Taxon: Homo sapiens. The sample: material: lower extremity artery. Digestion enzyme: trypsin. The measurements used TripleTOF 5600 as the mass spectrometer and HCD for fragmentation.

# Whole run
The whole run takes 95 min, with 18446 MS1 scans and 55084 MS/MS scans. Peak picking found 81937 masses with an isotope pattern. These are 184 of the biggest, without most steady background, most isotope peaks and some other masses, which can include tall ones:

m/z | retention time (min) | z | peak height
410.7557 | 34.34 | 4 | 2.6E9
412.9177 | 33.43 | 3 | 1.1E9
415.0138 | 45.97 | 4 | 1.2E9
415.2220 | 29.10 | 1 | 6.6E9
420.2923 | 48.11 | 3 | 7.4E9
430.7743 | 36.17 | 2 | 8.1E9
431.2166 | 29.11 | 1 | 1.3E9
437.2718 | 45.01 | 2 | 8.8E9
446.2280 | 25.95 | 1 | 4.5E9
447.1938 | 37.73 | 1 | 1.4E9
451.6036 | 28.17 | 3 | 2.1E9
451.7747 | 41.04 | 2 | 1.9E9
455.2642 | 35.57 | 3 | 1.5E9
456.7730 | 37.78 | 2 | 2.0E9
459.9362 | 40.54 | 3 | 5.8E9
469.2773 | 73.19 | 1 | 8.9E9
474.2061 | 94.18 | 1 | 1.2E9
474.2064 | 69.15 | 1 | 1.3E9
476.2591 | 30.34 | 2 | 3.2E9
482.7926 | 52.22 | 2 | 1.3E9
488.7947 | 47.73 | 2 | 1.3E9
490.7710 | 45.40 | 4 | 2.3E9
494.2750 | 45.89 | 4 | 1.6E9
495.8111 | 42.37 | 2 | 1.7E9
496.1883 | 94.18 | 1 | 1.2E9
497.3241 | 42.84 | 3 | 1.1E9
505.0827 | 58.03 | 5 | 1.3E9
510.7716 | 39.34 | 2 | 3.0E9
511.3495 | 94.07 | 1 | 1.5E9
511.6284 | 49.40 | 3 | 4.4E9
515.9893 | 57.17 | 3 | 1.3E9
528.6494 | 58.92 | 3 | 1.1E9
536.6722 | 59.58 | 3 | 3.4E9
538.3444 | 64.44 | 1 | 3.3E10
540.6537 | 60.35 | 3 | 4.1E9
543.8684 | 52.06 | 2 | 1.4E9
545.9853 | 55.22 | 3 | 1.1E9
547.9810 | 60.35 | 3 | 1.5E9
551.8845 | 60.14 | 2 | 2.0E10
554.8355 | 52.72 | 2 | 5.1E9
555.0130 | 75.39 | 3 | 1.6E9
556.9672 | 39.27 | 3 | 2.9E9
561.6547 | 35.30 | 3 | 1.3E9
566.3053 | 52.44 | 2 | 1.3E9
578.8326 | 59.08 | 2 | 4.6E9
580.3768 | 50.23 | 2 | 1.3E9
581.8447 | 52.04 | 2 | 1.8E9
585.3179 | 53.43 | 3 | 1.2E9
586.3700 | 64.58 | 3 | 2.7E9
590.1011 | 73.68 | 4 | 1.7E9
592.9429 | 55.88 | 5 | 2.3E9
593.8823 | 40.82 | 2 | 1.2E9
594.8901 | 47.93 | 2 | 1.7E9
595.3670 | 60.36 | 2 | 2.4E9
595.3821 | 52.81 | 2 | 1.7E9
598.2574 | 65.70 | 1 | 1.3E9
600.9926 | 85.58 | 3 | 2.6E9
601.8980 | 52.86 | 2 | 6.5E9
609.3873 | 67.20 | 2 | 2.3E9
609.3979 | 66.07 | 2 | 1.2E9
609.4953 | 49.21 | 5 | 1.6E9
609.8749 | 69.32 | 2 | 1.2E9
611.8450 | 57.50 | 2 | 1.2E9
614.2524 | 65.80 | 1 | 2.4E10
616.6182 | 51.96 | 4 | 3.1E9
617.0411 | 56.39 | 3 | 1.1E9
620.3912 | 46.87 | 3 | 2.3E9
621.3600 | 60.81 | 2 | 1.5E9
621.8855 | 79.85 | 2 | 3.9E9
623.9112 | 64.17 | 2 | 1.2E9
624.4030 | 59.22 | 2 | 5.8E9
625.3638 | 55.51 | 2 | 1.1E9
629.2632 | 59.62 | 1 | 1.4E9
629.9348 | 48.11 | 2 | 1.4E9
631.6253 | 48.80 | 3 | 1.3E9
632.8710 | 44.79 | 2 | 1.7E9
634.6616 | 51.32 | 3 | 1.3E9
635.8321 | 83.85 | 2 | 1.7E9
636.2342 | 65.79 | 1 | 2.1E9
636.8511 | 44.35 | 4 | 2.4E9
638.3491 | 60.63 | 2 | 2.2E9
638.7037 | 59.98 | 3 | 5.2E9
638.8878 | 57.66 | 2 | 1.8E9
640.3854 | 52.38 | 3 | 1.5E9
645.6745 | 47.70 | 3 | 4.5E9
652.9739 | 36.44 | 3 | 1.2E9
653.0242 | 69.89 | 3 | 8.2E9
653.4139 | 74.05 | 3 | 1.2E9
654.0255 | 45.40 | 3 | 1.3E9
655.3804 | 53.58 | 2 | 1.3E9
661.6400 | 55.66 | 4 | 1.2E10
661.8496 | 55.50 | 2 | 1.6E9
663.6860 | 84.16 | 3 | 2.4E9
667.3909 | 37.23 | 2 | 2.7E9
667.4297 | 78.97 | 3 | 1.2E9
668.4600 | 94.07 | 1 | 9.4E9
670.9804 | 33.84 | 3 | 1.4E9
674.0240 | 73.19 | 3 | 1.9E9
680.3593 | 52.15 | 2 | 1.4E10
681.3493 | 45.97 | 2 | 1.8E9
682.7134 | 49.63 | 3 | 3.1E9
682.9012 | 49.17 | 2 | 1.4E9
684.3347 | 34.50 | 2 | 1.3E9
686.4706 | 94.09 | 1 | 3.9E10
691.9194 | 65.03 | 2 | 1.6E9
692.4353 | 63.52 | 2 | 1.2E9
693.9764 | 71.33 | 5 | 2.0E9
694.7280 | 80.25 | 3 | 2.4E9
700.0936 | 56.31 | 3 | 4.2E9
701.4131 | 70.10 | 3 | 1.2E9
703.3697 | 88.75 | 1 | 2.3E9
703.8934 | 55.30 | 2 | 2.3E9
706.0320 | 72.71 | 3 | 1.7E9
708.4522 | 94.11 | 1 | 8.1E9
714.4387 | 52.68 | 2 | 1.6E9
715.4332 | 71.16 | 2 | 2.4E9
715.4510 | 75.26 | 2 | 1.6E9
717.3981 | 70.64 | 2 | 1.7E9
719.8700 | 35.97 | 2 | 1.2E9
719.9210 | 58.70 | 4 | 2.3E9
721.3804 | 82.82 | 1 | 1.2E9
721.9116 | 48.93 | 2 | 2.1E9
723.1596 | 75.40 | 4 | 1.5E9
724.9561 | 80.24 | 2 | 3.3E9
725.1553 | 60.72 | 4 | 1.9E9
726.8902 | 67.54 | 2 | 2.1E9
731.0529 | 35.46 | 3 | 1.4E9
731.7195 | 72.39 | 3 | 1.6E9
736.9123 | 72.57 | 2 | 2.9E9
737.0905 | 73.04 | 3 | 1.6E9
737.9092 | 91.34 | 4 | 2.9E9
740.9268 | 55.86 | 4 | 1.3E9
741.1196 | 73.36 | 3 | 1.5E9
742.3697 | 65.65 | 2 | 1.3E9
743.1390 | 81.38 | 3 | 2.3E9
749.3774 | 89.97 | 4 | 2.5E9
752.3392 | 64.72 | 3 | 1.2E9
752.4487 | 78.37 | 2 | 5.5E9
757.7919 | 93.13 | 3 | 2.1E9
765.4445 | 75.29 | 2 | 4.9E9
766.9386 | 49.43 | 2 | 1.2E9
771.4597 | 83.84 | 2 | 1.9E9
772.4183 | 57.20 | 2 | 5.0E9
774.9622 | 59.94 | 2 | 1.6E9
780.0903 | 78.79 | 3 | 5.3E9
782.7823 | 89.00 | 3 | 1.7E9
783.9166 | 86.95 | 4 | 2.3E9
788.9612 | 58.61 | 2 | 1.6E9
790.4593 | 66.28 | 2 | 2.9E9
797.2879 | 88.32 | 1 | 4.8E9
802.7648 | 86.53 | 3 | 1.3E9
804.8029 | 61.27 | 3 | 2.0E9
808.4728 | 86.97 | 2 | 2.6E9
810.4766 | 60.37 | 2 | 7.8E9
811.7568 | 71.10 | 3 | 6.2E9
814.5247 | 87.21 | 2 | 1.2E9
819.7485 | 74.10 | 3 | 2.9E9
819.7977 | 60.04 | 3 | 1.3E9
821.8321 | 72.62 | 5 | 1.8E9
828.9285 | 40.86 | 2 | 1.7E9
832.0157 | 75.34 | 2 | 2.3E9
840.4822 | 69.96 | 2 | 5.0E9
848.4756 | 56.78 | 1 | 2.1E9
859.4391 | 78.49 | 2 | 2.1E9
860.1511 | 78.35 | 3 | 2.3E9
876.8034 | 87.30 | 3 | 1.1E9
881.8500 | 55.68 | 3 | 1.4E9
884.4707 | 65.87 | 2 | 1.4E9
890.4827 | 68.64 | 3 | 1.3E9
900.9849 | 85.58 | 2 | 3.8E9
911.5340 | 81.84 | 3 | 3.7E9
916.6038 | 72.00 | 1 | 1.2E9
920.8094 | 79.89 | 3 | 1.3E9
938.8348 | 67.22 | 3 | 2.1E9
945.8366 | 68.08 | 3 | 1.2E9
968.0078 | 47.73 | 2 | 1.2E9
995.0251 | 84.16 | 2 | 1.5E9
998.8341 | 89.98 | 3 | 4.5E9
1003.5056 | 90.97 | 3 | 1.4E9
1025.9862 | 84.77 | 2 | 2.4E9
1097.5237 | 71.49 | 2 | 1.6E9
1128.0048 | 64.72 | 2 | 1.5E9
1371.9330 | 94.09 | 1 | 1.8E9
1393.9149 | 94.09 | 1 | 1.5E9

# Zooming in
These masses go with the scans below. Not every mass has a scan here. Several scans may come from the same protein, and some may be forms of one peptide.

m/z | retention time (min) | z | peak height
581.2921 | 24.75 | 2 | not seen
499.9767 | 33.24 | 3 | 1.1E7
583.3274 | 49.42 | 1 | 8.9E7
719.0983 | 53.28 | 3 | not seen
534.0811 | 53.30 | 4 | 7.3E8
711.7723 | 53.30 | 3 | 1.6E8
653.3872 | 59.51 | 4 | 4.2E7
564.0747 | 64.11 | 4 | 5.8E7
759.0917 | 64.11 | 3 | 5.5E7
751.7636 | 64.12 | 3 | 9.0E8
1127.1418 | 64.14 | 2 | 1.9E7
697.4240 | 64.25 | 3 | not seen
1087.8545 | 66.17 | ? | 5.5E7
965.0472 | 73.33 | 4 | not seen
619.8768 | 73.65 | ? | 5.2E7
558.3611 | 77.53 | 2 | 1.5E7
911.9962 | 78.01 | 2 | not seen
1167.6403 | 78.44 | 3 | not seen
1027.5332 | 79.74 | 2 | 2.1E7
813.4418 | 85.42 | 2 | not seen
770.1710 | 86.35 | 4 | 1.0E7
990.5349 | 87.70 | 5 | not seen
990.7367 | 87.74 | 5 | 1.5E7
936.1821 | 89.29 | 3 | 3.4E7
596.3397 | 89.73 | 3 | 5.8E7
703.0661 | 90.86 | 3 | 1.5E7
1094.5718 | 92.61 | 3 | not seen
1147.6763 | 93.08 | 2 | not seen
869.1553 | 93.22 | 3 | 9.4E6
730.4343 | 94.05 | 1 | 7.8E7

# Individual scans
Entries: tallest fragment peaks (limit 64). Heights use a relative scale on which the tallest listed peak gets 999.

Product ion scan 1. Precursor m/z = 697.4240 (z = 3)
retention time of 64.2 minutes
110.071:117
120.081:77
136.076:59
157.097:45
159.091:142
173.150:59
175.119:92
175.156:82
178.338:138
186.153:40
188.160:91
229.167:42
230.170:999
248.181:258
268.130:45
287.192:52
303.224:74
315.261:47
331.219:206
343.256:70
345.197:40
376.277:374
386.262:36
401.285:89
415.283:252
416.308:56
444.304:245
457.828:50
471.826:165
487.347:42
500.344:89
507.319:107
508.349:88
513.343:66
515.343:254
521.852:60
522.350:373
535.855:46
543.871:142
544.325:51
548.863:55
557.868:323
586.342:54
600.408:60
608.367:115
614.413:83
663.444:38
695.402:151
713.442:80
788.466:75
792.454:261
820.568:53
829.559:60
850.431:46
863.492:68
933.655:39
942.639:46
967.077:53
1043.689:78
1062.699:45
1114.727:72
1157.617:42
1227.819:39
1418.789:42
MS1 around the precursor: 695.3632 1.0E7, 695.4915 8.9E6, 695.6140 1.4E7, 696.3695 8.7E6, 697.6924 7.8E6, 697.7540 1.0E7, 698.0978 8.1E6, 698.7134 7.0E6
Marked peaks:
  376.277 y(1)
  820.568 y(3)
  933.655 y(4)
  1062.699 y(5)
  788.466 y(9)^2
  331.219 b(1)
  444.304 b(2)
  515.343 b(3)
  713.442 b(5)
  1157.617 b(8)
  303.224 a(1)
  416.308 a(2)
  487.347 a(3)
  159.091 imm W
  230.170 cleaved tag
Top candidate: (tmt)-TLAPTWEELSK(tmt)K(tmt) [0.99]

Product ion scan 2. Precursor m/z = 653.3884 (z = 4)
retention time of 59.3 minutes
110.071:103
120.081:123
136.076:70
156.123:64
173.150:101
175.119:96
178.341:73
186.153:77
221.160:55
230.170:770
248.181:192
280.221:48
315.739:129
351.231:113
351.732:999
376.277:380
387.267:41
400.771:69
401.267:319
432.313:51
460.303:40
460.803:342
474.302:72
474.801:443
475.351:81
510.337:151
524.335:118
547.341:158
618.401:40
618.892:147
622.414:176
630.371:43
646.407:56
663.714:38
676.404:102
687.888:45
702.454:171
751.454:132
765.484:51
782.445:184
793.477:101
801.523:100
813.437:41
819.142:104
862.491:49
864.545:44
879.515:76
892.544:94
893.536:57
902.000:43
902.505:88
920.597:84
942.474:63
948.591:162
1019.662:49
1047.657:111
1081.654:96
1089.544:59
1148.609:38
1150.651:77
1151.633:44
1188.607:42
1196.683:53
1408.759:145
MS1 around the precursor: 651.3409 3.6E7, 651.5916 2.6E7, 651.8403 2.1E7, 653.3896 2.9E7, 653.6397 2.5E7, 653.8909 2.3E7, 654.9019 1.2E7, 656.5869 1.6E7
Marked peaks:
  376.277 y(1)
  622.414 y(3)
  751.454 y(4)
  879.515 y(5)
  618.892 y(6)^2
  676.404 y(7)^2
  782.445 y(9)^2
  702.454 b(2)
  351.732 b(2)^2
  801.523 b(3)
  401.267 b(3)^2
  948.591 b(4)
  474.801 b(4)^2
  1047.657 b(5)
  524.335 b(5)^2
  630.371 b(7)^2
  687.888 b(8)^2
  663.714 b(11)^3
  862.491 y(5)-17
  920.597 a(4)
  1019.662 a(5)
  813.437 int(PDDK(tmt)Q)
  942.474 int(PDDK(tmt)QE)
  120.081 imm F
  230.170 cleaved tag
Top candidate: (tmt)-K(tmt)DVFVPDDK(tmt)QEFVK(tmt) [0.99]

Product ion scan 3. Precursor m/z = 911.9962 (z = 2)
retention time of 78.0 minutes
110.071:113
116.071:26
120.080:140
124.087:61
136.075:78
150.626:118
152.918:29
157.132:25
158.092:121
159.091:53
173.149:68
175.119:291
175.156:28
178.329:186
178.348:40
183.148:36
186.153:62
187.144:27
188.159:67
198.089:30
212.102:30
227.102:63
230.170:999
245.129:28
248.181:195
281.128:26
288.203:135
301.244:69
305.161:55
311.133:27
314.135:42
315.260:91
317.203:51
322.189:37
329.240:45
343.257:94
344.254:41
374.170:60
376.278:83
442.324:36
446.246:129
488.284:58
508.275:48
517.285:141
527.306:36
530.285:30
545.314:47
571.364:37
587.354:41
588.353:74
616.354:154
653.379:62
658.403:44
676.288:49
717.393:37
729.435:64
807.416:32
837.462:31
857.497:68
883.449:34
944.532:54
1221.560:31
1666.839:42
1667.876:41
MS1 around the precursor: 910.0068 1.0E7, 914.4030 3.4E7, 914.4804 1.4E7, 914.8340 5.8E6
Marked peaks:
  175.119 y(1)
  322.189 y(2)
  653.379 y(5)
  317.203 b(1)
  446.246 b(2)
  517.285 b(3)
  616.354 b(4)
  729.435 b(5)
  857.497 b(6)
  944.532 b(7)
  158.092 y(1)-17
  305.161 y(2)-17
  588.353 a(4)
  314.135 int(SPE)
  374.170 int(PEF)
  120.080 imm F
  230.170 cleaved tag
Top candidate: (tmt)-SEAVLQSPEFAIFR [0.99]

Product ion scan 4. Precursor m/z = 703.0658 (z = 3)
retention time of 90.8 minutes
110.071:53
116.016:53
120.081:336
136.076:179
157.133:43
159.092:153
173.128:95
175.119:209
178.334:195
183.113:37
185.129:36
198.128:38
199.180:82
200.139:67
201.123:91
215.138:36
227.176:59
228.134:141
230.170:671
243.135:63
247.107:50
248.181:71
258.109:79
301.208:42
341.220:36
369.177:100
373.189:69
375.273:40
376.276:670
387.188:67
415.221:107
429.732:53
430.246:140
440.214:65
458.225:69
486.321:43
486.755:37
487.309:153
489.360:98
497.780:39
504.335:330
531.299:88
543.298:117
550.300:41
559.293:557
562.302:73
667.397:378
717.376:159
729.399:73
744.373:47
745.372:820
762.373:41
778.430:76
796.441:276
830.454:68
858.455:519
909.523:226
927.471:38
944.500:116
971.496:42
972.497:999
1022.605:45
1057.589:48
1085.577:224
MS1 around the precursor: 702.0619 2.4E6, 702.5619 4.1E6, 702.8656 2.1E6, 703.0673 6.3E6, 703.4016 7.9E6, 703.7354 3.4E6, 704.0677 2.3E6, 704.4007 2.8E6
Marked peaks:
  376.276 y(1)
  504.335 y(2)
  667.397 y(3)
  796.441 y(4)
  909.523 y(5)
  1022.605 y(6)
  301.208 b(1)
  430.246 b(2)
  559.293 b(3)
  745.372 b(4)
  858.455 b(5)
  972.497 b(6)
  1085.577 b(7)
  486.321 y(2)-18
  487.309 y(2)-17
  778.430 y(4)-18
  531.299 a(3)
  717.376 a(4)
  944.500 a(6)
  1057.589 a(7)
  199.180 int(LL-28)
  200.139 int(LN-28)
  215.138 int(LE-28)
  227.176 int(LL)
  228.134 int(LN)
  243.135 int(LE)
  341.220 int(LNL)
  136.076 imm Y
  159.092 imm W
  230.170 cleaved tag
Top candidate: (tmt)-AEEWLNLLLEYQK(tmt) [0.99]

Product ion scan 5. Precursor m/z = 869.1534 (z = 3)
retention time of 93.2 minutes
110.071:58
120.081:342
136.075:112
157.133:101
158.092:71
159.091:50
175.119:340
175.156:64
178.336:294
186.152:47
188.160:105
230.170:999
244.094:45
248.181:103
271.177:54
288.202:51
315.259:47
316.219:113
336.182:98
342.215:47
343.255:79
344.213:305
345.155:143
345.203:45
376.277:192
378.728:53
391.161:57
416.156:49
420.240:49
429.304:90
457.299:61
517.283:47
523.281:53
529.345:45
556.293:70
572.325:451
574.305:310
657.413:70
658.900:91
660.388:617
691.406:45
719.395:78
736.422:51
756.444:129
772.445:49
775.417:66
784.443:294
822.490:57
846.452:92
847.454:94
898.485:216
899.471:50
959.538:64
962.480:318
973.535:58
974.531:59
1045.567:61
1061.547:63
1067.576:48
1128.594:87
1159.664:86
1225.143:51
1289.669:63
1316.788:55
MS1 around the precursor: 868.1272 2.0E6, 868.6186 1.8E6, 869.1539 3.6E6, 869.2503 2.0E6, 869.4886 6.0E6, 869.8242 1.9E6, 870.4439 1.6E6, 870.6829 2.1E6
Marked peaks:
  175.119 y(1)
  288.202 y(2)
  529.345 y(5)
  660.388 y(6)
  775.417 y(7)
  846.452 y(8)
  959.538 y(9)
  1316.788 y(10)
  658.900 y(10)^2
  822.490 y(13)^2
  344.213 b(1)
  457.299 b(2)
  572.325 b(3)
  719.395 b(4)
  847.454 b(5)
  962.480 b(6)
  1061.547 b(7)
  1289.669 b(9)
  973.535 b(13)^2
  1067.576 b(15)^2
  158.092 y(1)-17
  271.177 y(2)-17
  342.215 y(3)-17
  316.219 a(1)
  429.304 a(2)
  244.094 int(QD)
  391.161 int(DFQ)
  657.413 int(DK(tmt)LA)
  120.081 imm F
  230.170 cleaved tag
Top candidate: (tmt)-NLDFQDVLDK(tmt)LADMGIAIR [0.99]

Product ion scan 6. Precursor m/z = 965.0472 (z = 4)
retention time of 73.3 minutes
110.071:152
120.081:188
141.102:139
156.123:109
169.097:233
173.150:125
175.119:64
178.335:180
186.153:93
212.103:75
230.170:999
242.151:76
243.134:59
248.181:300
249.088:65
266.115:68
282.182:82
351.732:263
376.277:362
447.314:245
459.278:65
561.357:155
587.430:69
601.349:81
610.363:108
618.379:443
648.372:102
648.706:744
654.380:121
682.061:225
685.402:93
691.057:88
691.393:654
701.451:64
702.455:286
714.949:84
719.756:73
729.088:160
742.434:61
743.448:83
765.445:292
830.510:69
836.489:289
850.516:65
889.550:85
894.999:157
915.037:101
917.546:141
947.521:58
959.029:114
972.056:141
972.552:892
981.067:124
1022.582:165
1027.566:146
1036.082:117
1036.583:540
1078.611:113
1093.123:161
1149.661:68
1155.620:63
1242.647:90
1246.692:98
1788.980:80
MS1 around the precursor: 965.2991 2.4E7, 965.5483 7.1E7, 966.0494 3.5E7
Marked peaks:
  376.277 y(1)
  447.314 y(2)
  561.357 y(3)
  618.379 y(4)
  765.445 y(5)
  836.489 y(6)
  1078.611 y(8)
  1246.692 y(10)
  587.430 b(1)
  702.455 b(2)
  351.732 b(2)^2
  830.510 b(3)
  917.546 b(4)
  459.278 b(4)^2
  714.949 b(7)^2
  743.448 b(8)^2
  850.516 b(10)^2
  915.037 b(11)^2
  610.363 b(11)^3
  972.552 b(12)^2
  648.706 b(12)^3
  1036.583 b(13)^2
  691.393 b(13)^3
  1093.123 b(14)^2
  729.088 b(14)^3
  601.349 y(4)-17
  947.521 y(7)-18
  889.550 a(4)
  141.102 int(PA-28)
  169.097 int(PA)
  212.103 int(NP)
  242.151 int(QI)
  243.134 int(LE)
  282.182 int(PAL)
  120.081 imm F
  230.170 cleaved tag
Top candidate: (tmt)-K(tmt)DQSPGK(tmt)GTLEDQIIQANPALEAFGNAK(tmt) [0.99]

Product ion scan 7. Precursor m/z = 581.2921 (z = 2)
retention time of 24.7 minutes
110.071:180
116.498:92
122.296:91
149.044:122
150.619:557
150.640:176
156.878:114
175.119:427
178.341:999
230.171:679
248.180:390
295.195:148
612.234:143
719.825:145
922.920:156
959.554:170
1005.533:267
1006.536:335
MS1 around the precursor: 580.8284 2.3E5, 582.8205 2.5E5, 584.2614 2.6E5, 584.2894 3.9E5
Marked peaks: no assignments
Top candidate: no reliable match

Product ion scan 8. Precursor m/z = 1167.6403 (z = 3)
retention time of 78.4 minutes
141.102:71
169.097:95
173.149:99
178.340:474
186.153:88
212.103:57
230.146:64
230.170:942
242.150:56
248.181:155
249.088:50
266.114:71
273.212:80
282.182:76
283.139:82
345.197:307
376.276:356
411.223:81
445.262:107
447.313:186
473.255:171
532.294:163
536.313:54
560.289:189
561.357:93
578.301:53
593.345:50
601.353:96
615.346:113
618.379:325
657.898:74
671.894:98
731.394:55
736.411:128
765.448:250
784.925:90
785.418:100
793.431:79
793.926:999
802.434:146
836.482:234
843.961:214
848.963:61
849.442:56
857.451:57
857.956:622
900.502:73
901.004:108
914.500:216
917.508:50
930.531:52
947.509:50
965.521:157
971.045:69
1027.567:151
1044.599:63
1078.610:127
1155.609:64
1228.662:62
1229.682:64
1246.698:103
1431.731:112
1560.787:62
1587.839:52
Marked peaks:
  376.276 y(1)
  447.313 y(2)
  561.357 y(3)
  618.379 y(4)
  765.448 y(5)
  836.482 y(6)
  965.521 y(7)
  1078.610 y(8)
  1246.698 y(10)
  345.197 b(1)
  473.255 b(2)
  560.289 b(3)
  536.313 b(6)^2
  1229.682 b(8)
  615.346 b(8)^2
  671.894 b(9)^2
  736.411 b(10)^2
  793.926 b(11)^2
  857.956 b(12)^2
  914.500 b(13)^2
  971.045 b(14)^2
  601.353 y(4)-17
  947.509 y(7)-18
  784.925 b(11)-18^2
  785.418 b(11)-17^2
  849.442 b(12)-17^2
  445.262 a(2)
  532.294 a(3)
  141.102 int(PA-28)
  169.097 int(PA)
  212.103 int(NP)
  242.150 int(QI)
  282.182 int(PAL)
  283.139 int(ANP)
  411.223 int(PALE)
  230.170 cleaved tag
Top candidate: (tmt)-DQSPGK(tmt)GTLEDQIIQANPALEAFGNAK(tmt) picked at isotope +1 [0.98]

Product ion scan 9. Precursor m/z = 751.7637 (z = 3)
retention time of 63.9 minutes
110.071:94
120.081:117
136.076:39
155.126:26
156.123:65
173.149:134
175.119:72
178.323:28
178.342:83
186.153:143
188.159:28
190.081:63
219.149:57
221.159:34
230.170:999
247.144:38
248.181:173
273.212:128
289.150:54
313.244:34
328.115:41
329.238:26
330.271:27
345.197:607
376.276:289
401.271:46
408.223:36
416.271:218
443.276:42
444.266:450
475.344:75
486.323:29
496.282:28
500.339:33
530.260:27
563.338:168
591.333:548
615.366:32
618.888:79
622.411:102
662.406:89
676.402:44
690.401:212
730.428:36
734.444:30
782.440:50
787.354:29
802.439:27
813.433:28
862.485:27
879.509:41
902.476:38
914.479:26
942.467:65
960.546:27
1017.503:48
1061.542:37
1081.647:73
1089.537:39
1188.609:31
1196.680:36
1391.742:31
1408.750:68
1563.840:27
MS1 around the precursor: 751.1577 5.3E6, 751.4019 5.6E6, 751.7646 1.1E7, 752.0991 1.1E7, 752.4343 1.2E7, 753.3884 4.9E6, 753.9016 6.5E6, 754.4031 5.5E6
Compared with scan 2, this peptide measures about 357.26 Da lighter. Recurring here: scan 2's y(1), y(3), y(5), y(6)^2, y(7)^2 and y(9)^2. Moved by the same mass: that scan's b(2) to 345.197 (b(1) here), b(3) to 444.266 (b(2) here), b(4) to 591.333 (b(3) here), b(5) to 690.401 (b(4) here).
Marked peaks:
  376.276 y(1)
  475.344 y(2)
  622.411 y(3)
  879.509 y(5)
  618.888 y(6)^2
  676.402 y(7)^2
  782.440 y(9)^2
  345.197 b(1)
  444.266 b(2)
  591.333 b(3)
  690.401 b(4)
  902.476 b(6)
  1017.503 b(7)
  862.485 y(5)-17
  416.271 a(2)
  563.338 a(3)
  662.406 a(4)
  219.149 int(VF-28)
  247.144 int(VF)
  328.115 int(PDD)
  486.323 int(K(tmt)Q)
  615.366 int(K(tmt)QE)
  813.433 int(PDDK(tmt)Q)
  942.467 int(PDDK(tmt)QE)
  120.081 imm F
  230.170 cleaved tag
Top candidate: (tmt)-DVFVPDDK(tmt)QEFVK(tmt) [0.99]

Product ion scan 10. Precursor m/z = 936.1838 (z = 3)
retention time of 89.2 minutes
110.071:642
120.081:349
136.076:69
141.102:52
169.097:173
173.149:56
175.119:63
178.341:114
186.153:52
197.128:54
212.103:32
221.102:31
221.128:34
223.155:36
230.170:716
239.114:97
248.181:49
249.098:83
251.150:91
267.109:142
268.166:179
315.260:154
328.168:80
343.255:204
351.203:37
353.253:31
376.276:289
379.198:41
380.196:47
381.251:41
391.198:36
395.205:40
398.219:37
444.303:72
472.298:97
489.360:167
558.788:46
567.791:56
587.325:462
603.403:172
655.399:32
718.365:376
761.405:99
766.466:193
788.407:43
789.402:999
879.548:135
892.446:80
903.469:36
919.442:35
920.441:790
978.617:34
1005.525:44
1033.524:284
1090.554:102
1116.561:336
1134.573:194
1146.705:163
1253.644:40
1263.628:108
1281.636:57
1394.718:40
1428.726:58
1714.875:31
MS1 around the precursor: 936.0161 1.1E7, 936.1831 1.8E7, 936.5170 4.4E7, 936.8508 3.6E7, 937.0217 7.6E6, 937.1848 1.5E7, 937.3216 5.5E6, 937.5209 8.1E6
Marked peaks:
  376.276 y(1)
  489.360 y(2)
  603.403 y(3)
  766.466 y(4)
  879.548 y(5)
  978.617 y(6)
  1146.705 y(8)
  343.255 b(1)
  472.298 b(2)
  587.325 b(3)
  718.365 b(4)
  789.402 b(5)
  920.441 b(6)
  1033.524 b(7)
  1134.573 b(8)
  1281.636 b(9)
  1394.718 b(10)
  1116.561 b(8)-18
  1263.628 b(9)-18
  315.260 a(1)
  444.303 a(2)
  761.405 a(5)
  892.446 a(6)
  1005.525 a(7)
  1253.644 a(9)
  141.102 int(PA-28)
  169.097 int(PA)
  223.155 int(LH-28)
  239.114 int(HE-28)
  249.098 int(HE-18)
  251.150 int(LH)
  267.109 int(HE)
  268.166 int(PAV)
  380.196 int(LHE)
  381.251 int(PAVL)
  391.198 int(LYN)
  398.219 int(FLH)
  110.071 imm H
  120.081 imm F
  136.076 imm Y
  230.170 cleaved tag
Top candidate: (tmt)-IEDMAMLTFLHEPAVLYNLK(tmt) [0.99]

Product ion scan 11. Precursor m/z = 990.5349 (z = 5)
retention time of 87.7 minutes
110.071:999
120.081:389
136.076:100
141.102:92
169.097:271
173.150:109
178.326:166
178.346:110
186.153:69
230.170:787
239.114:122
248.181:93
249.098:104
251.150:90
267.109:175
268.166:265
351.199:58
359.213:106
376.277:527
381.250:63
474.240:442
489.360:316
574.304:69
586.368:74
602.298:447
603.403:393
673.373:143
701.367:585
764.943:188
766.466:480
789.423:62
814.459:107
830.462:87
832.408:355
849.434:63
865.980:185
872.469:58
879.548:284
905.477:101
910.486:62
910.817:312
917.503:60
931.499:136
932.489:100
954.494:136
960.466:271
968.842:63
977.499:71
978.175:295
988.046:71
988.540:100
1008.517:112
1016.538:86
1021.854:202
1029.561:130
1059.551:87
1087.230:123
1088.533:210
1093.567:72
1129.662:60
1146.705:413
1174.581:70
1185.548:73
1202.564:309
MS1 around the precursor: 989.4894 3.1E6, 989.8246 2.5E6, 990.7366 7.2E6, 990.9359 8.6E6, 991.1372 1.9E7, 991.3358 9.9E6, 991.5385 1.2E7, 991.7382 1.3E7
Marked peaks: no assignments
Top candidate: unassigned

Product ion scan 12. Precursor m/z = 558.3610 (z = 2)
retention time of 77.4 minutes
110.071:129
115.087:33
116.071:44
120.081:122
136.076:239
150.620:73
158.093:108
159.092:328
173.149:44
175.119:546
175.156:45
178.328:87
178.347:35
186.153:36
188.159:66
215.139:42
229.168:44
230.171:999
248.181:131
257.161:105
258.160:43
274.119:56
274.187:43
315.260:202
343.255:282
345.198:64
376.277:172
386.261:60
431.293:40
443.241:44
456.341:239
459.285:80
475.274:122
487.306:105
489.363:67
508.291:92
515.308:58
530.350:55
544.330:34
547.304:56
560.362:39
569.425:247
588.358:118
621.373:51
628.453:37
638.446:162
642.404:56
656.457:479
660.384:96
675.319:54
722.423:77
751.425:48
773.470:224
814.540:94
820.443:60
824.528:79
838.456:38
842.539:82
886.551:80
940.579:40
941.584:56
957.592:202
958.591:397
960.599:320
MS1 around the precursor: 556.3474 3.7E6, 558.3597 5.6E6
Marked peaks:
  175.119 y(1)
  274.187 y(2)
  547.304 y(4)
  660.384 y(5)
  773.470 y(6)
  343.255 b(1)
  456.341 b(2)
  569.425 b(3)
  656.457 b(4)
  842.539 b(5)
  158.093 y(1)-17
  257.161 y(2)-17
  443.241 y(3)-17
  638.446 b(4)-18
  824.528 b(5)-18
  315.260 a(1)
  814.540 a(5)
  274.119 int(SW)
  159.092 imm W
  230.171 cleaved tag
Top candidate: (tmt)-ILLSWVR [0.99]

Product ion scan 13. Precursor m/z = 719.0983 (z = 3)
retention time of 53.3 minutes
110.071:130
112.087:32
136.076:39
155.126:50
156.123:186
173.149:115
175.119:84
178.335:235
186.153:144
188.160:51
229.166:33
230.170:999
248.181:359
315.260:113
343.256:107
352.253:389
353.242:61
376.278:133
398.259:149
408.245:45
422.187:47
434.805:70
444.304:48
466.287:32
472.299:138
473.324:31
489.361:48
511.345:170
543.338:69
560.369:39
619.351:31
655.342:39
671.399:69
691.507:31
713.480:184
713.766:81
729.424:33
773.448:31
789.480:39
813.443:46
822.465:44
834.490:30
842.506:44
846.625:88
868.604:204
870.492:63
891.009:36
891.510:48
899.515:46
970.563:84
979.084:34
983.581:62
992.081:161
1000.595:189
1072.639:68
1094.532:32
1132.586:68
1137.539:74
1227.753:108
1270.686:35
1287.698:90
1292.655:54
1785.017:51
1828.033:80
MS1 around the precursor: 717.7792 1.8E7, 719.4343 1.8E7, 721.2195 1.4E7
Marked peaks:
  376.278 y(1)
  846.625 y(3)
  1227.753 y(6)
  842.506 y(10)^2
  343.256 b(1)
  472.299 b(2)
  543.338 b(3)
  671.399 b(4)
  655.342 b(9)^2
  1292.655 b(9)-17
  315.260 a(1)
  444.304 a(2)
  112.087 imm R-17
  230.170 cleaved tag
Top candidate: (tmt)-LEAQTRPFDLK(tmt)K(tmt) plus a sodium ion in place of a proton (+21.982 Da), site not determined [0.90]

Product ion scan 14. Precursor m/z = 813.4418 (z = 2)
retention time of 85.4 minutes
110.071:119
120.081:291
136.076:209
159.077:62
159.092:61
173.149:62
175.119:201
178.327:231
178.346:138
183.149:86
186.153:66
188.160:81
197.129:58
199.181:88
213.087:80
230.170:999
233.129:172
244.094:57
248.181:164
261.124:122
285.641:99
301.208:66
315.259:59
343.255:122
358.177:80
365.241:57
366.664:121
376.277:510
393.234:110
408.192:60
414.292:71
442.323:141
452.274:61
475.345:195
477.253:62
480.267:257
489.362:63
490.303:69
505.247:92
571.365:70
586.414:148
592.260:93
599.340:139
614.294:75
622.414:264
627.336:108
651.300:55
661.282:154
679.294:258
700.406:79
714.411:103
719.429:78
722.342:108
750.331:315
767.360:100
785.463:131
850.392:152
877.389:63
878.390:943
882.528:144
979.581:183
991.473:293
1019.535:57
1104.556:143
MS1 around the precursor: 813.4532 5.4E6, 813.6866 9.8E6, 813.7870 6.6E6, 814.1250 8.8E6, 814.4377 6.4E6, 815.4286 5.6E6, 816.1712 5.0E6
Marked peaks: no assignments
Top candidate: no confident match
A peptide near this m/z would explain some peaks: (tmt)-DSC(cam)SAQILILEPPYFVK(tmt), 3+, precursor 813.45. Ions: y(1) 376.277, y(2) 475.345, b(3) 592.260, y(3) 622.414, b(4) 679.294, b(5) 750.331, b(6) 878.390, y(5) 882.528, y(6) 979.581, b(7) 991.473, b(8) 1104.556

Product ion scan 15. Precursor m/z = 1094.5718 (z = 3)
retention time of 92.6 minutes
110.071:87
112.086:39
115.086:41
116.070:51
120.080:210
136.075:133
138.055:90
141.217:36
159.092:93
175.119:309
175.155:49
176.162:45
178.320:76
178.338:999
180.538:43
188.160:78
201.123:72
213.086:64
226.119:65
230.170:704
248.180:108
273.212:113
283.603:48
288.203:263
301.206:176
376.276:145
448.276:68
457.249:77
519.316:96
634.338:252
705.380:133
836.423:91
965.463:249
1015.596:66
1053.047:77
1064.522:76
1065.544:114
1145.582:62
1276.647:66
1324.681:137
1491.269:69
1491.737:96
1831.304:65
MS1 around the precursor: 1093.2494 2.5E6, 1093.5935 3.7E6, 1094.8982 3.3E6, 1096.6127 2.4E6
Marked peaks:
  175.119 y(1)
  288.203 y(2)
  1015.596 y(9)
  1053.047 y(20)^2
  1324.681 y(25)^2
  1491.269 y(28)^2
  301.206 b(1)
  448.276 b(2)
  519.316 b(3)
  634.338 b(4)
  705.380 b(5)
  836.423 b(6)
  965.463 b(7)
  1064.522 b(8)
  273.212 a(1)
  201.123 int(IS)
  112.086 imm R-17
  120.080 imm F
  230.170 cleaved tag
Top candidate: (tmt)-AFADAMEVIPSTLAENAGLNPISTVTELR with a sodium ion in place of a proton (+21.982 Da) (unlocalised) [0.40]; else none of these [0.60]

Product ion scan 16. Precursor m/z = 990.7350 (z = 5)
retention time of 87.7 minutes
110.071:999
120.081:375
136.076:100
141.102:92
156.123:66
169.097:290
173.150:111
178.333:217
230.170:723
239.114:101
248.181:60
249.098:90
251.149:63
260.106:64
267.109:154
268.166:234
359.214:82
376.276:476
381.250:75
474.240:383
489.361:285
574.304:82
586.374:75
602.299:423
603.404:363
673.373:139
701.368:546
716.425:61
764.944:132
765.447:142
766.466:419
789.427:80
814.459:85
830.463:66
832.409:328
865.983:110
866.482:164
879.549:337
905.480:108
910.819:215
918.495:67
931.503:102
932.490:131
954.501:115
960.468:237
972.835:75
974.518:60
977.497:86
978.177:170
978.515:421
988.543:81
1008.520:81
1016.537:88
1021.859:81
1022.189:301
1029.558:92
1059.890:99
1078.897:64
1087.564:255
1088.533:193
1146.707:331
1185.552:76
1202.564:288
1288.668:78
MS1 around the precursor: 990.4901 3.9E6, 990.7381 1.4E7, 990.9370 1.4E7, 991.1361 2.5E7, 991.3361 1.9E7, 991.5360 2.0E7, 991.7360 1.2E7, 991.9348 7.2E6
Relative to scan 10, this peptide measures about 2143.11 Da heavier. The peaks in common include scan 10's y(1), y(2), y(3), y(4), y(5) and y(8).
Marked peaks:
  376.276 y(1)
  489.361 y(2)
  603.404 y(3)
  766.466 y(4)
  879.549 y(5)
  1146.707 y(8)
  359.214 b(1)
  474.240 b(2)
  602.299 b(3)
  701.368 b(4)
  832.409 b(5)
  960.468 b(6)
  1088.533 b(7)
  1202.564 b(8)
  1008.520 b(13)^2
  910.819 b(17)^3
  954.501 b(18)^3
  978.177 b(19)^3
  1021.859 b(20)^3
  586.374 y(3)-17
  1185.552 b(8)-17
  574.304 a(3)
  673.373 a(4)
  141.102 int(PA-28)
  169.097 int(PA)
  239.114 int(HE-28)
  249.098 int(HE-18)
  251.149 int(LH)
  260.106 int(MQ)
  267.109 int(HE)
  268.166 int(PAV)
  381.250 int(PAVL)
  110.071 imm H
  120.081 imm F
  136.076 imm Y
  230.170 cleaved tag
  978.515 b(19)^3+i
Top candidate: (tmt)-EDQVMQQNPPK(tmt)FDK(tmt)IEDMAMLTFLHEPAVLYNLK(tmt) [0.99]

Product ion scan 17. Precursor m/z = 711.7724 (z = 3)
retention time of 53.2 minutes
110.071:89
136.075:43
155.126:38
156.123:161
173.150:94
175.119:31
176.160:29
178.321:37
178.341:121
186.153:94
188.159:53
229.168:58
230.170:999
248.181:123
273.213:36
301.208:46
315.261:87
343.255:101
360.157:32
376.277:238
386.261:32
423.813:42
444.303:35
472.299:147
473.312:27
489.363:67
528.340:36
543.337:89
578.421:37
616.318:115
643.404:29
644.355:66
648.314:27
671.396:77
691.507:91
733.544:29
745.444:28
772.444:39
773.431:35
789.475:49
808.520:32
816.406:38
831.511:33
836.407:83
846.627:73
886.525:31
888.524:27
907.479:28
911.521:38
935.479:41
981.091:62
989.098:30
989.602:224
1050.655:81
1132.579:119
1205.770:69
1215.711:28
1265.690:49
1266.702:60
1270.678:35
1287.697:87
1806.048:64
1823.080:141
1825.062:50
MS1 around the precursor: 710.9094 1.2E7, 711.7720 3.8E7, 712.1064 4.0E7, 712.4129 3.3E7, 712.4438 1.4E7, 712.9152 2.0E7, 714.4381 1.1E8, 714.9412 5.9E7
Against scan 13, the neutral mass is about 21.98 Da lighter. Shared peaks include that scan's b(1), b(2), b(3), b(4), y(1) and y(3). Moved by the same mass, divided by the ion's charge: scan 13's b(9)^2 to 644.355, y(6) to 1205.770, y(10)^2 to 831.511.
Marked peaks:
  376.277 y(1)
  733.544 y(2)
  846.627 y(3)
  423.813 y(3)^2
  1205.770 y(6)
  831.511 y(10)^2
  343.255 b(1)
  472.299 b(2)
  543.337 b(3)
  671.396 b(4)
  772.444 b(5)
  1287.697 b(9)
  644.355 b(9)^2
  911.521 b(6)-17
  1270.678 b(9)-17
  315.261 a(1)
  444.303 a(2)
  643.404 a(4)
  360.157 int(PFD)
  230.170 cleaved tag
Top candidate: (tmt)-LEAQTRPFDLK(tmt)K(tmt) [0.99]

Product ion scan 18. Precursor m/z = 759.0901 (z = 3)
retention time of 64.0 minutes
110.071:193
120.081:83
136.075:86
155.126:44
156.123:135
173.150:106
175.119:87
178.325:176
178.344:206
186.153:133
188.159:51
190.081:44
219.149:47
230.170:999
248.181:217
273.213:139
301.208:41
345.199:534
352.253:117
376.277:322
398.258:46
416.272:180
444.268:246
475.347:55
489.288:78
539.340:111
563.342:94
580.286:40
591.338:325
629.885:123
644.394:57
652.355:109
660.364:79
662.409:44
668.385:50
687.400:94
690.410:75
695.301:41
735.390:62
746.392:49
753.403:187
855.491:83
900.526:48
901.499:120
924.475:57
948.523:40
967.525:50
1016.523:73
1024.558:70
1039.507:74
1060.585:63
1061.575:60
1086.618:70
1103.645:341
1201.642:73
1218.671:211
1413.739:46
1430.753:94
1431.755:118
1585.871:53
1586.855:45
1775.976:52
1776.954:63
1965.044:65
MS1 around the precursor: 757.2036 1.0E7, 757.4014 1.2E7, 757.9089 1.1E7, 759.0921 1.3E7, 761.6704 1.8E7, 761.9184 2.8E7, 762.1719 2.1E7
Against scan 9, this peptide measures about 21.98 Da heavier. Shared peaks include that scan's b(1), b(2), b(3), b(4), y(1) and y(2). Moved by the same mass, divided by the ion's charge: scan 9's y(5) to 901.499, y(6)^2 to 629.885, y(7)^2 to 687.400.
Marked peaks:
  376.277 y(1)
  475.347 y(2)
  901.499 y(5)
  629.885 y(6)^2
  687.400 y(7)^2
  1585.871 y(9)
  345.199 b(1)
  444.268 b(2)
  591.338 b(3)
  690.410 b(4)
  416.272 a(2)
  563.342 a(3)
  662.409 a(4)
  120.081 imm F
  230.170 cleaved tag
Top candidate: (tmt)-DVFVPDDK(tmt)QEFVK(tmt) + a sodium ion in place of a proton (+21.982 Da) (site open) [0.90]

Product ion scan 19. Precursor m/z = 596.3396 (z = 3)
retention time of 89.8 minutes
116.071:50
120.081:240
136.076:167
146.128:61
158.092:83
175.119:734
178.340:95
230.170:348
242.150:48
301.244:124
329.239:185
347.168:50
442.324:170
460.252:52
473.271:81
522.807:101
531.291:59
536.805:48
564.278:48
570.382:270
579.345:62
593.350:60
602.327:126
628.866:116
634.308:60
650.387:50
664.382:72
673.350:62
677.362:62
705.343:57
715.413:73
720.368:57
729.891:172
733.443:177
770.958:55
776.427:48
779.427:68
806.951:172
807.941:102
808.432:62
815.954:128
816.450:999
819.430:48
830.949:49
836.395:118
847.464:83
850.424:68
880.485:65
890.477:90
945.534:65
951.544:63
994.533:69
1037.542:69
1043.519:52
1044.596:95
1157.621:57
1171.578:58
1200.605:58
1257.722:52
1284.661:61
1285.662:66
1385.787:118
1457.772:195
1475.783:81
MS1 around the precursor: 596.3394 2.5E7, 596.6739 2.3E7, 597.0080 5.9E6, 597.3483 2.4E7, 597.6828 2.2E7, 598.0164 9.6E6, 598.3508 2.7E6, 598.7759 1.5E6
Marked peaks: no assignments
Top candidate: unidentified

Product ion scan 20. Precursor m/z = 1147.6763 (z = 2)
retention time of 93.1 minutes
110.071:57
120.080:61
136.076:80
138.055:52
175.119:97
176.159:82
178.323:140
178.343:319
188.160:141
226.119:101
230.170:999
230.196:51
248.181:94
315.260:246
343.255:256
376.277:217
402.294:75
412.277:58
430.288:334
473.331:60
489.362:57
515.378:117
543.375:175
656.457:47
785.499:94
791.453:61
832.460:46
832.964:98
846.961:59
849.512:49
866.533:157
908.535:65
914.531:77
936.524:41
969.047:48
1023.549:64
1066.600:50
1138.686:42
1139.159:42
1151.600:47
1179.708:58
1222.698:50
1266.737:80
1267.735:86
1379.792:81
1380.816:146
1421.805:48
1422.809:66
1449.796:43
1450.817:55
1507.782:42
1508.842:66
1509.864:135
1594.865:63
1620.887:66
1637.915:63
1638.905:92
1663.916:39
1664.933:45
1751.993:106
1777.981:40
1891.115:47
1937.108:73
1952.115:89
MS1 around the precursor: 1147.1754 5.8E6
Marked peaks: no assignments
Top candidate: unassigned

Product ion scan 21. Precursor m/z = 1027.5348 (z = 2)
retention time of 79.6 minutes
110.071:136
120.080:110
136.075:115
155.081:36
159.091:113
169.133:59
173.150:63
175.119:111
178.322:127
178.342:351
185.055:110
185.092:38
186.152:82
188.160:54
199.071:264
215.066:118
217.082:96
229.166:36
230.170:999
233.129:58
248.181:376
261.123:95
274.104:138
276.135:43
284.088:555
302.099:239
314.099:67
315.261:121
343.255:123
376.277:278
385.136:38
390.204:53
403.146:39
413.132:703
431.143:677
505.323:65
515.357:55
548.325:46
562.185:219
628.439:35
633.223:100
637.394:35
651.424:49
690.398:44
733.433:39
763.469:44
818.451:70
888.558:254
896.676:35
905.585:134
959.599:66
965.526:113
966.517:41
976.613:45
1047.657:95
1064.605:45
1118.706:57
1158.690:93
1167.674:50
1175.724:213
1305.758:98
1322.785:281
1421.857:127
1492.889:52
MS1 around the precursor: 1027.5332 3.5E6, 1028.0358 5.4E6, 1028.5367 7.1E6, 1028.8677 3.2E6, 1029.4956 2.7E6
Marked peaks:
  376.277 y(1)
  905.585 y(5)
  976.613 y(6)
  1047.657 y(7)
  1118.706 y(8)
  1175.724 y(9)
  1322.785 y(10)
  1421.857 y(11)
  1492.889 y(12)
  215.066 b(2)
  302.099 b(3)
  431.143 b(4)
  562.185 b(5)
  633.223 b(6)
  515.357 y(2)-17
  628.439 y(3)-17
  888.558 y(5)-17
  959.599 y(6)-17
  1158.690 y(9)-17
  1305.758 y(10)-17
  284.088 b(3)-18
  413.132 b(4)-18
  274.104 a(3)
  403.146 a(4)
  199.071 int(SE-18)
  217.082 int(SE)
  233.129 int(PY-28)
  261.123 int(PY)
  276.135 int(FGA)
  120.080 imm F
  136.075 imm Y
  230.170 cleaved tag
Top candidate: (ac)-GDSEMAVFGAAAPYLRK(tmt) [0.99]

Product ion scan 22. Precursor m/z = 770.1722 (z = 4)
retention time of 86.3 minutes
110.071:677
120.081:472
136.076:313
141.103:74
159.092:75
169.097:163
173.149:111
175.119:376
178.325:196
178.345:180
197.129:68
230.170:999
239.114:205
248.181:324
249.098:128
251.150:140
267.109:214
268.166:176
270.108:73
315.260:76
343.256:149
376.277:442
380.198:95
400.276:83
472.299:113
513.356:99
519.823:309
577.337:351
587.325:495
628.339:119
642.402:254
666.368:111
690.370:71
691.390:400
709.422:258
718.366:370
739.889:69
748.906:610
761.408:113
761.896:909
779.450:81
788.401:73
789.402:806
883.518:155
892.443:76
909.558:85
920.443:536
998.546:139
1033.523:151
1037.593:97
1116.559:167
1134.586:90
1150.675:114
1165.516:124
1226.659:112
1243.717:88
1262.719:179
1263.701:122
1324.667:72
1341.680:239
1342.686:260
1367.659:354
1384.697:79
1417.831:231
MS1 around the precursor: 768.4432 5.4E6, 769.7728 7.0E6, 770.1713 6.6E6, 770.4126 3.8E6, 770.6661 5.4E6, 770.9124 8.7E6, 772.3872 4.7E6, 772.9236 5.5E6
Relative to scan 10, the neutral mass is about 271.13 Da heavier. The peaks in common include scan 10's b(1), b(2), b(3), b(4), b(5), b(6), b(7) and b(8). Moved by the same mass: that scan's y(4) to 1037.593 (y(6) here), y(5) to 1150.675 (y(7) here), y(8) to 1417.831 (y(10) here).
Marked peaks:
  175.119 y(1)
  1037.593 y(6)
  1150.675 y(7)
  1417.831 y(10)
  709.422 y(10)^2
  343.256 b(1)
  472.299 b(2)
  587.325 b(3)
  718.366 b(4)
  789.402 b(5)
  920.443 b(6)
  1033.523 b(7)
  1134.586 b(8)
  1116.559 b(8)-18
  315.260 a(1)
  690.370 a(4)
  761.408 a(5)
  892.443 a(6)
  268.166 int(PAV)
  110.071 imm H
  120.081 imm F
  136.076 imm Y
  230.170 cleaved tag
Top candidate: (tmt)-IEDMAMLTFLHEPAVLYNLK(tmt)DR [0.99]

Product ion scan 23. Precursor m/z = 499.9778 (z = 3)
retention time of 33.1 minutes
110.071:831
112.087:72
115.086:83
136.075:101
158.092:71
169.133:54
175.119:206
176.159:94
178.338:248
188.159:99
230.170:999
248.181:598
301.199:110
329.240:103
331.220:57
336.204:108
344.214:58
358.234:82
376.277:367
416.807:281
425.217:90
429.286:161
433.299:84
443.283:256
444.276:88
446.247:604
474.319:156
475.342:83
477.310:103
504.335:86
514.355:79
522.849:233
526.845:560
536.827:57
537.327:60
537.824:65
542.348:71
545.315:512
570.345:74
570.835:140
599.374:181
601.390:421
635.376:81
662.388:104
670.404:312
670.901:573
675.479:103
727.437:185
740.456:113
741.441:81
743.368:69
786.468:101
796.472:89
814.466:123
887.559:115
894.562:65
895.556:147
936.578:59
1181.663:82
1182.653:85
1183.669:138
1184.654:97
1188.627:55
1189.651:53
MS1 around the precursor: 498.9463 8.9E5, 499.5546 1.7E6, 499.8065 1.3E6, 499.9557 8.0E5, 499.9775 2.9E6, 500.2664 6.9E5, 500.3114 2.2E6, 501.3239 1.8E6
Marked peaks:
  376.277 y(1)
  504.335 y(2)
  601.390 y(3)
  301.199 y(3)^2
  477.310 y(6)^2
  526.845 y(7)^2
  331.220 b(1)
  446.247 b(2)
  545.315 b(3)
  741.441 b(5)
  112.087 imm R-17
  230.170 cleaved tag
Top candidate: (tmt)-TDVPVRPQK(tmt) [0.99]

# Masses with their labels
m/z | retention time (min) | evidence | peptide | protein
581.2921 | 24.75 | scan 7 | unknown | -
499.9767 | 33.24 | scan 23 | (tmt)-TDVPVRPQK(tmt) | ITIH5
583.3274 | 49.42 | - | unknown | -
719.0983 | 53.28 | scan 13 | (tmt)-LEAQTRPFDLK(tmt)K(tmt) and a sodium ion in place of a proton (+21.982 Da), position not fixed by the fragments | MYH7
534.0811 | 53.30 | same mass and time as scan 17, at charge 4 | (tmt)-LEAQTRPFDLK(tmt)K(tmt) | MYH7
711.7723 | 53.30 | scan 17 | (tmt)-LEAQTRPFDLK(tmt)K(tmt) | MYH7
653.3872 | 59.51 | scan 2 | (tmt)-K(tmt)DVFVPDDK(tmt)QEFVK(tmt) | MYH7
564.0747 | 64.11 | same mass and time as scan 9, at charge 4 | (tmt)-DVFVPDDK(tmt)QEFVK(tmt) | MYH7
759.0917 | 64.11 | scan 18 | (tmt)-DVFVPDDK(tmt)QEFVK(tmt) plus a sodium ion in place of a proton (+21.982 Da), site not determined | MYH7
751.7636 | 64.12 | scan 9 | (tmt)-DVFVPDDK(tmt)QEFVK(tmt) | MYH7
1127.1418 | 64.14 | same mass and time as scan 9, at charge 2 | (tmt)-DVFVPDDK(tmt)QEFVK(tmt) | MYH7
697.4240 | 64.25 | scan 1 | (tmt)-TLAPTWEELSK(tmt)K(tmt) | TXNDC5
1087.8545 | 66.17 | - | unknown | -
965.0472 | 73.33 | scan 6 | (tmt)-K(tmt)DQSPGK(tmt)GTLEDQIIQANPALEAFGNAK(tmt) | MYH7
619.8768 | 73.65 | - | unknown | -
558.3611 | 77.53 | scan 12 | (tmt)-ILLSWVR | DMD (or a close relative)
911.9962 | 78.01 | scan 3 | (tmt)-SEAVLQSPEFAIFR | DMD
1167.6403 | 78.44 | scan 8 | (tmt)-DQSPGK(tmt)GTLEDQIIQANPALEAFGNAK(tmt) picked at isotope +1 | MYH7
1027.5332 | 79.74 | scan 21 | (ac)-GDSEMAVFGAAAPYLRK(tmt) | MYH7
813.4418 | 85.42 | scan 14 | unknown | -
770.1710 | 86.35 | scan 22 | (tmt)-IEDMAMLTFLHEPAVLYNLK(tmt)DR | MYH7
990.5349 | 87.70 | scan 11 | unknown | -
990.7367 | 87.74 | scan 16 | (tmt)-EDQVMQQNPPK(tmt)FDK(tmt)IEDMAMLTFLHEPAVLYNLK(tmt) | MYH7
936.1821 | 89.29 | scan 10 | (tmt)-IEDMAMLTFLHEPAVLYNLK(tmt) | MYH7
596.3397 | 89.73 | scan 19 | unknown | -
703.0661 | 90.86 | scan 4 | (tmt)-AEEWLNLLLEYQK(tmt) | DMD
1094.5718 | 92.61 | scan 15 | (tmt)-AFADAMEVIPSTLAENAGLNPISTVTELR plus a sodium ion in place of a proton (+21.982 Da), site not determined (only a guess) | CCT4, if the peptide is right
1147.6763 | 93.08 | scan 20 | unknown | -
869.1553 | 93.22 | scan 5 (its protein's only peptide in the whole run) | (tmt)-NLDFQDVLDK(tmt)LADMGIAIR | RTCB (rests on one peptide)
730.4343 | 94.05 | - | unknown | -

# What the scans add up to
- Scans 2, 6, 8, 9, 10, 13, 16, 17, 18, 21 and 22: 9 peptides of Myosin-7 (MYH7, P12883). These scans cover residues 2-18, 24-48, 73-108 and 207-234 of its 1935 residues.
- Scans 3, 4 and 12: 3 peptides of Dystrophin (DMD, P11532). These scans cover residues 139-145, 738-751 and 1667-1679 of its 3685 residues. 1 of the peptides could also come from a close relative.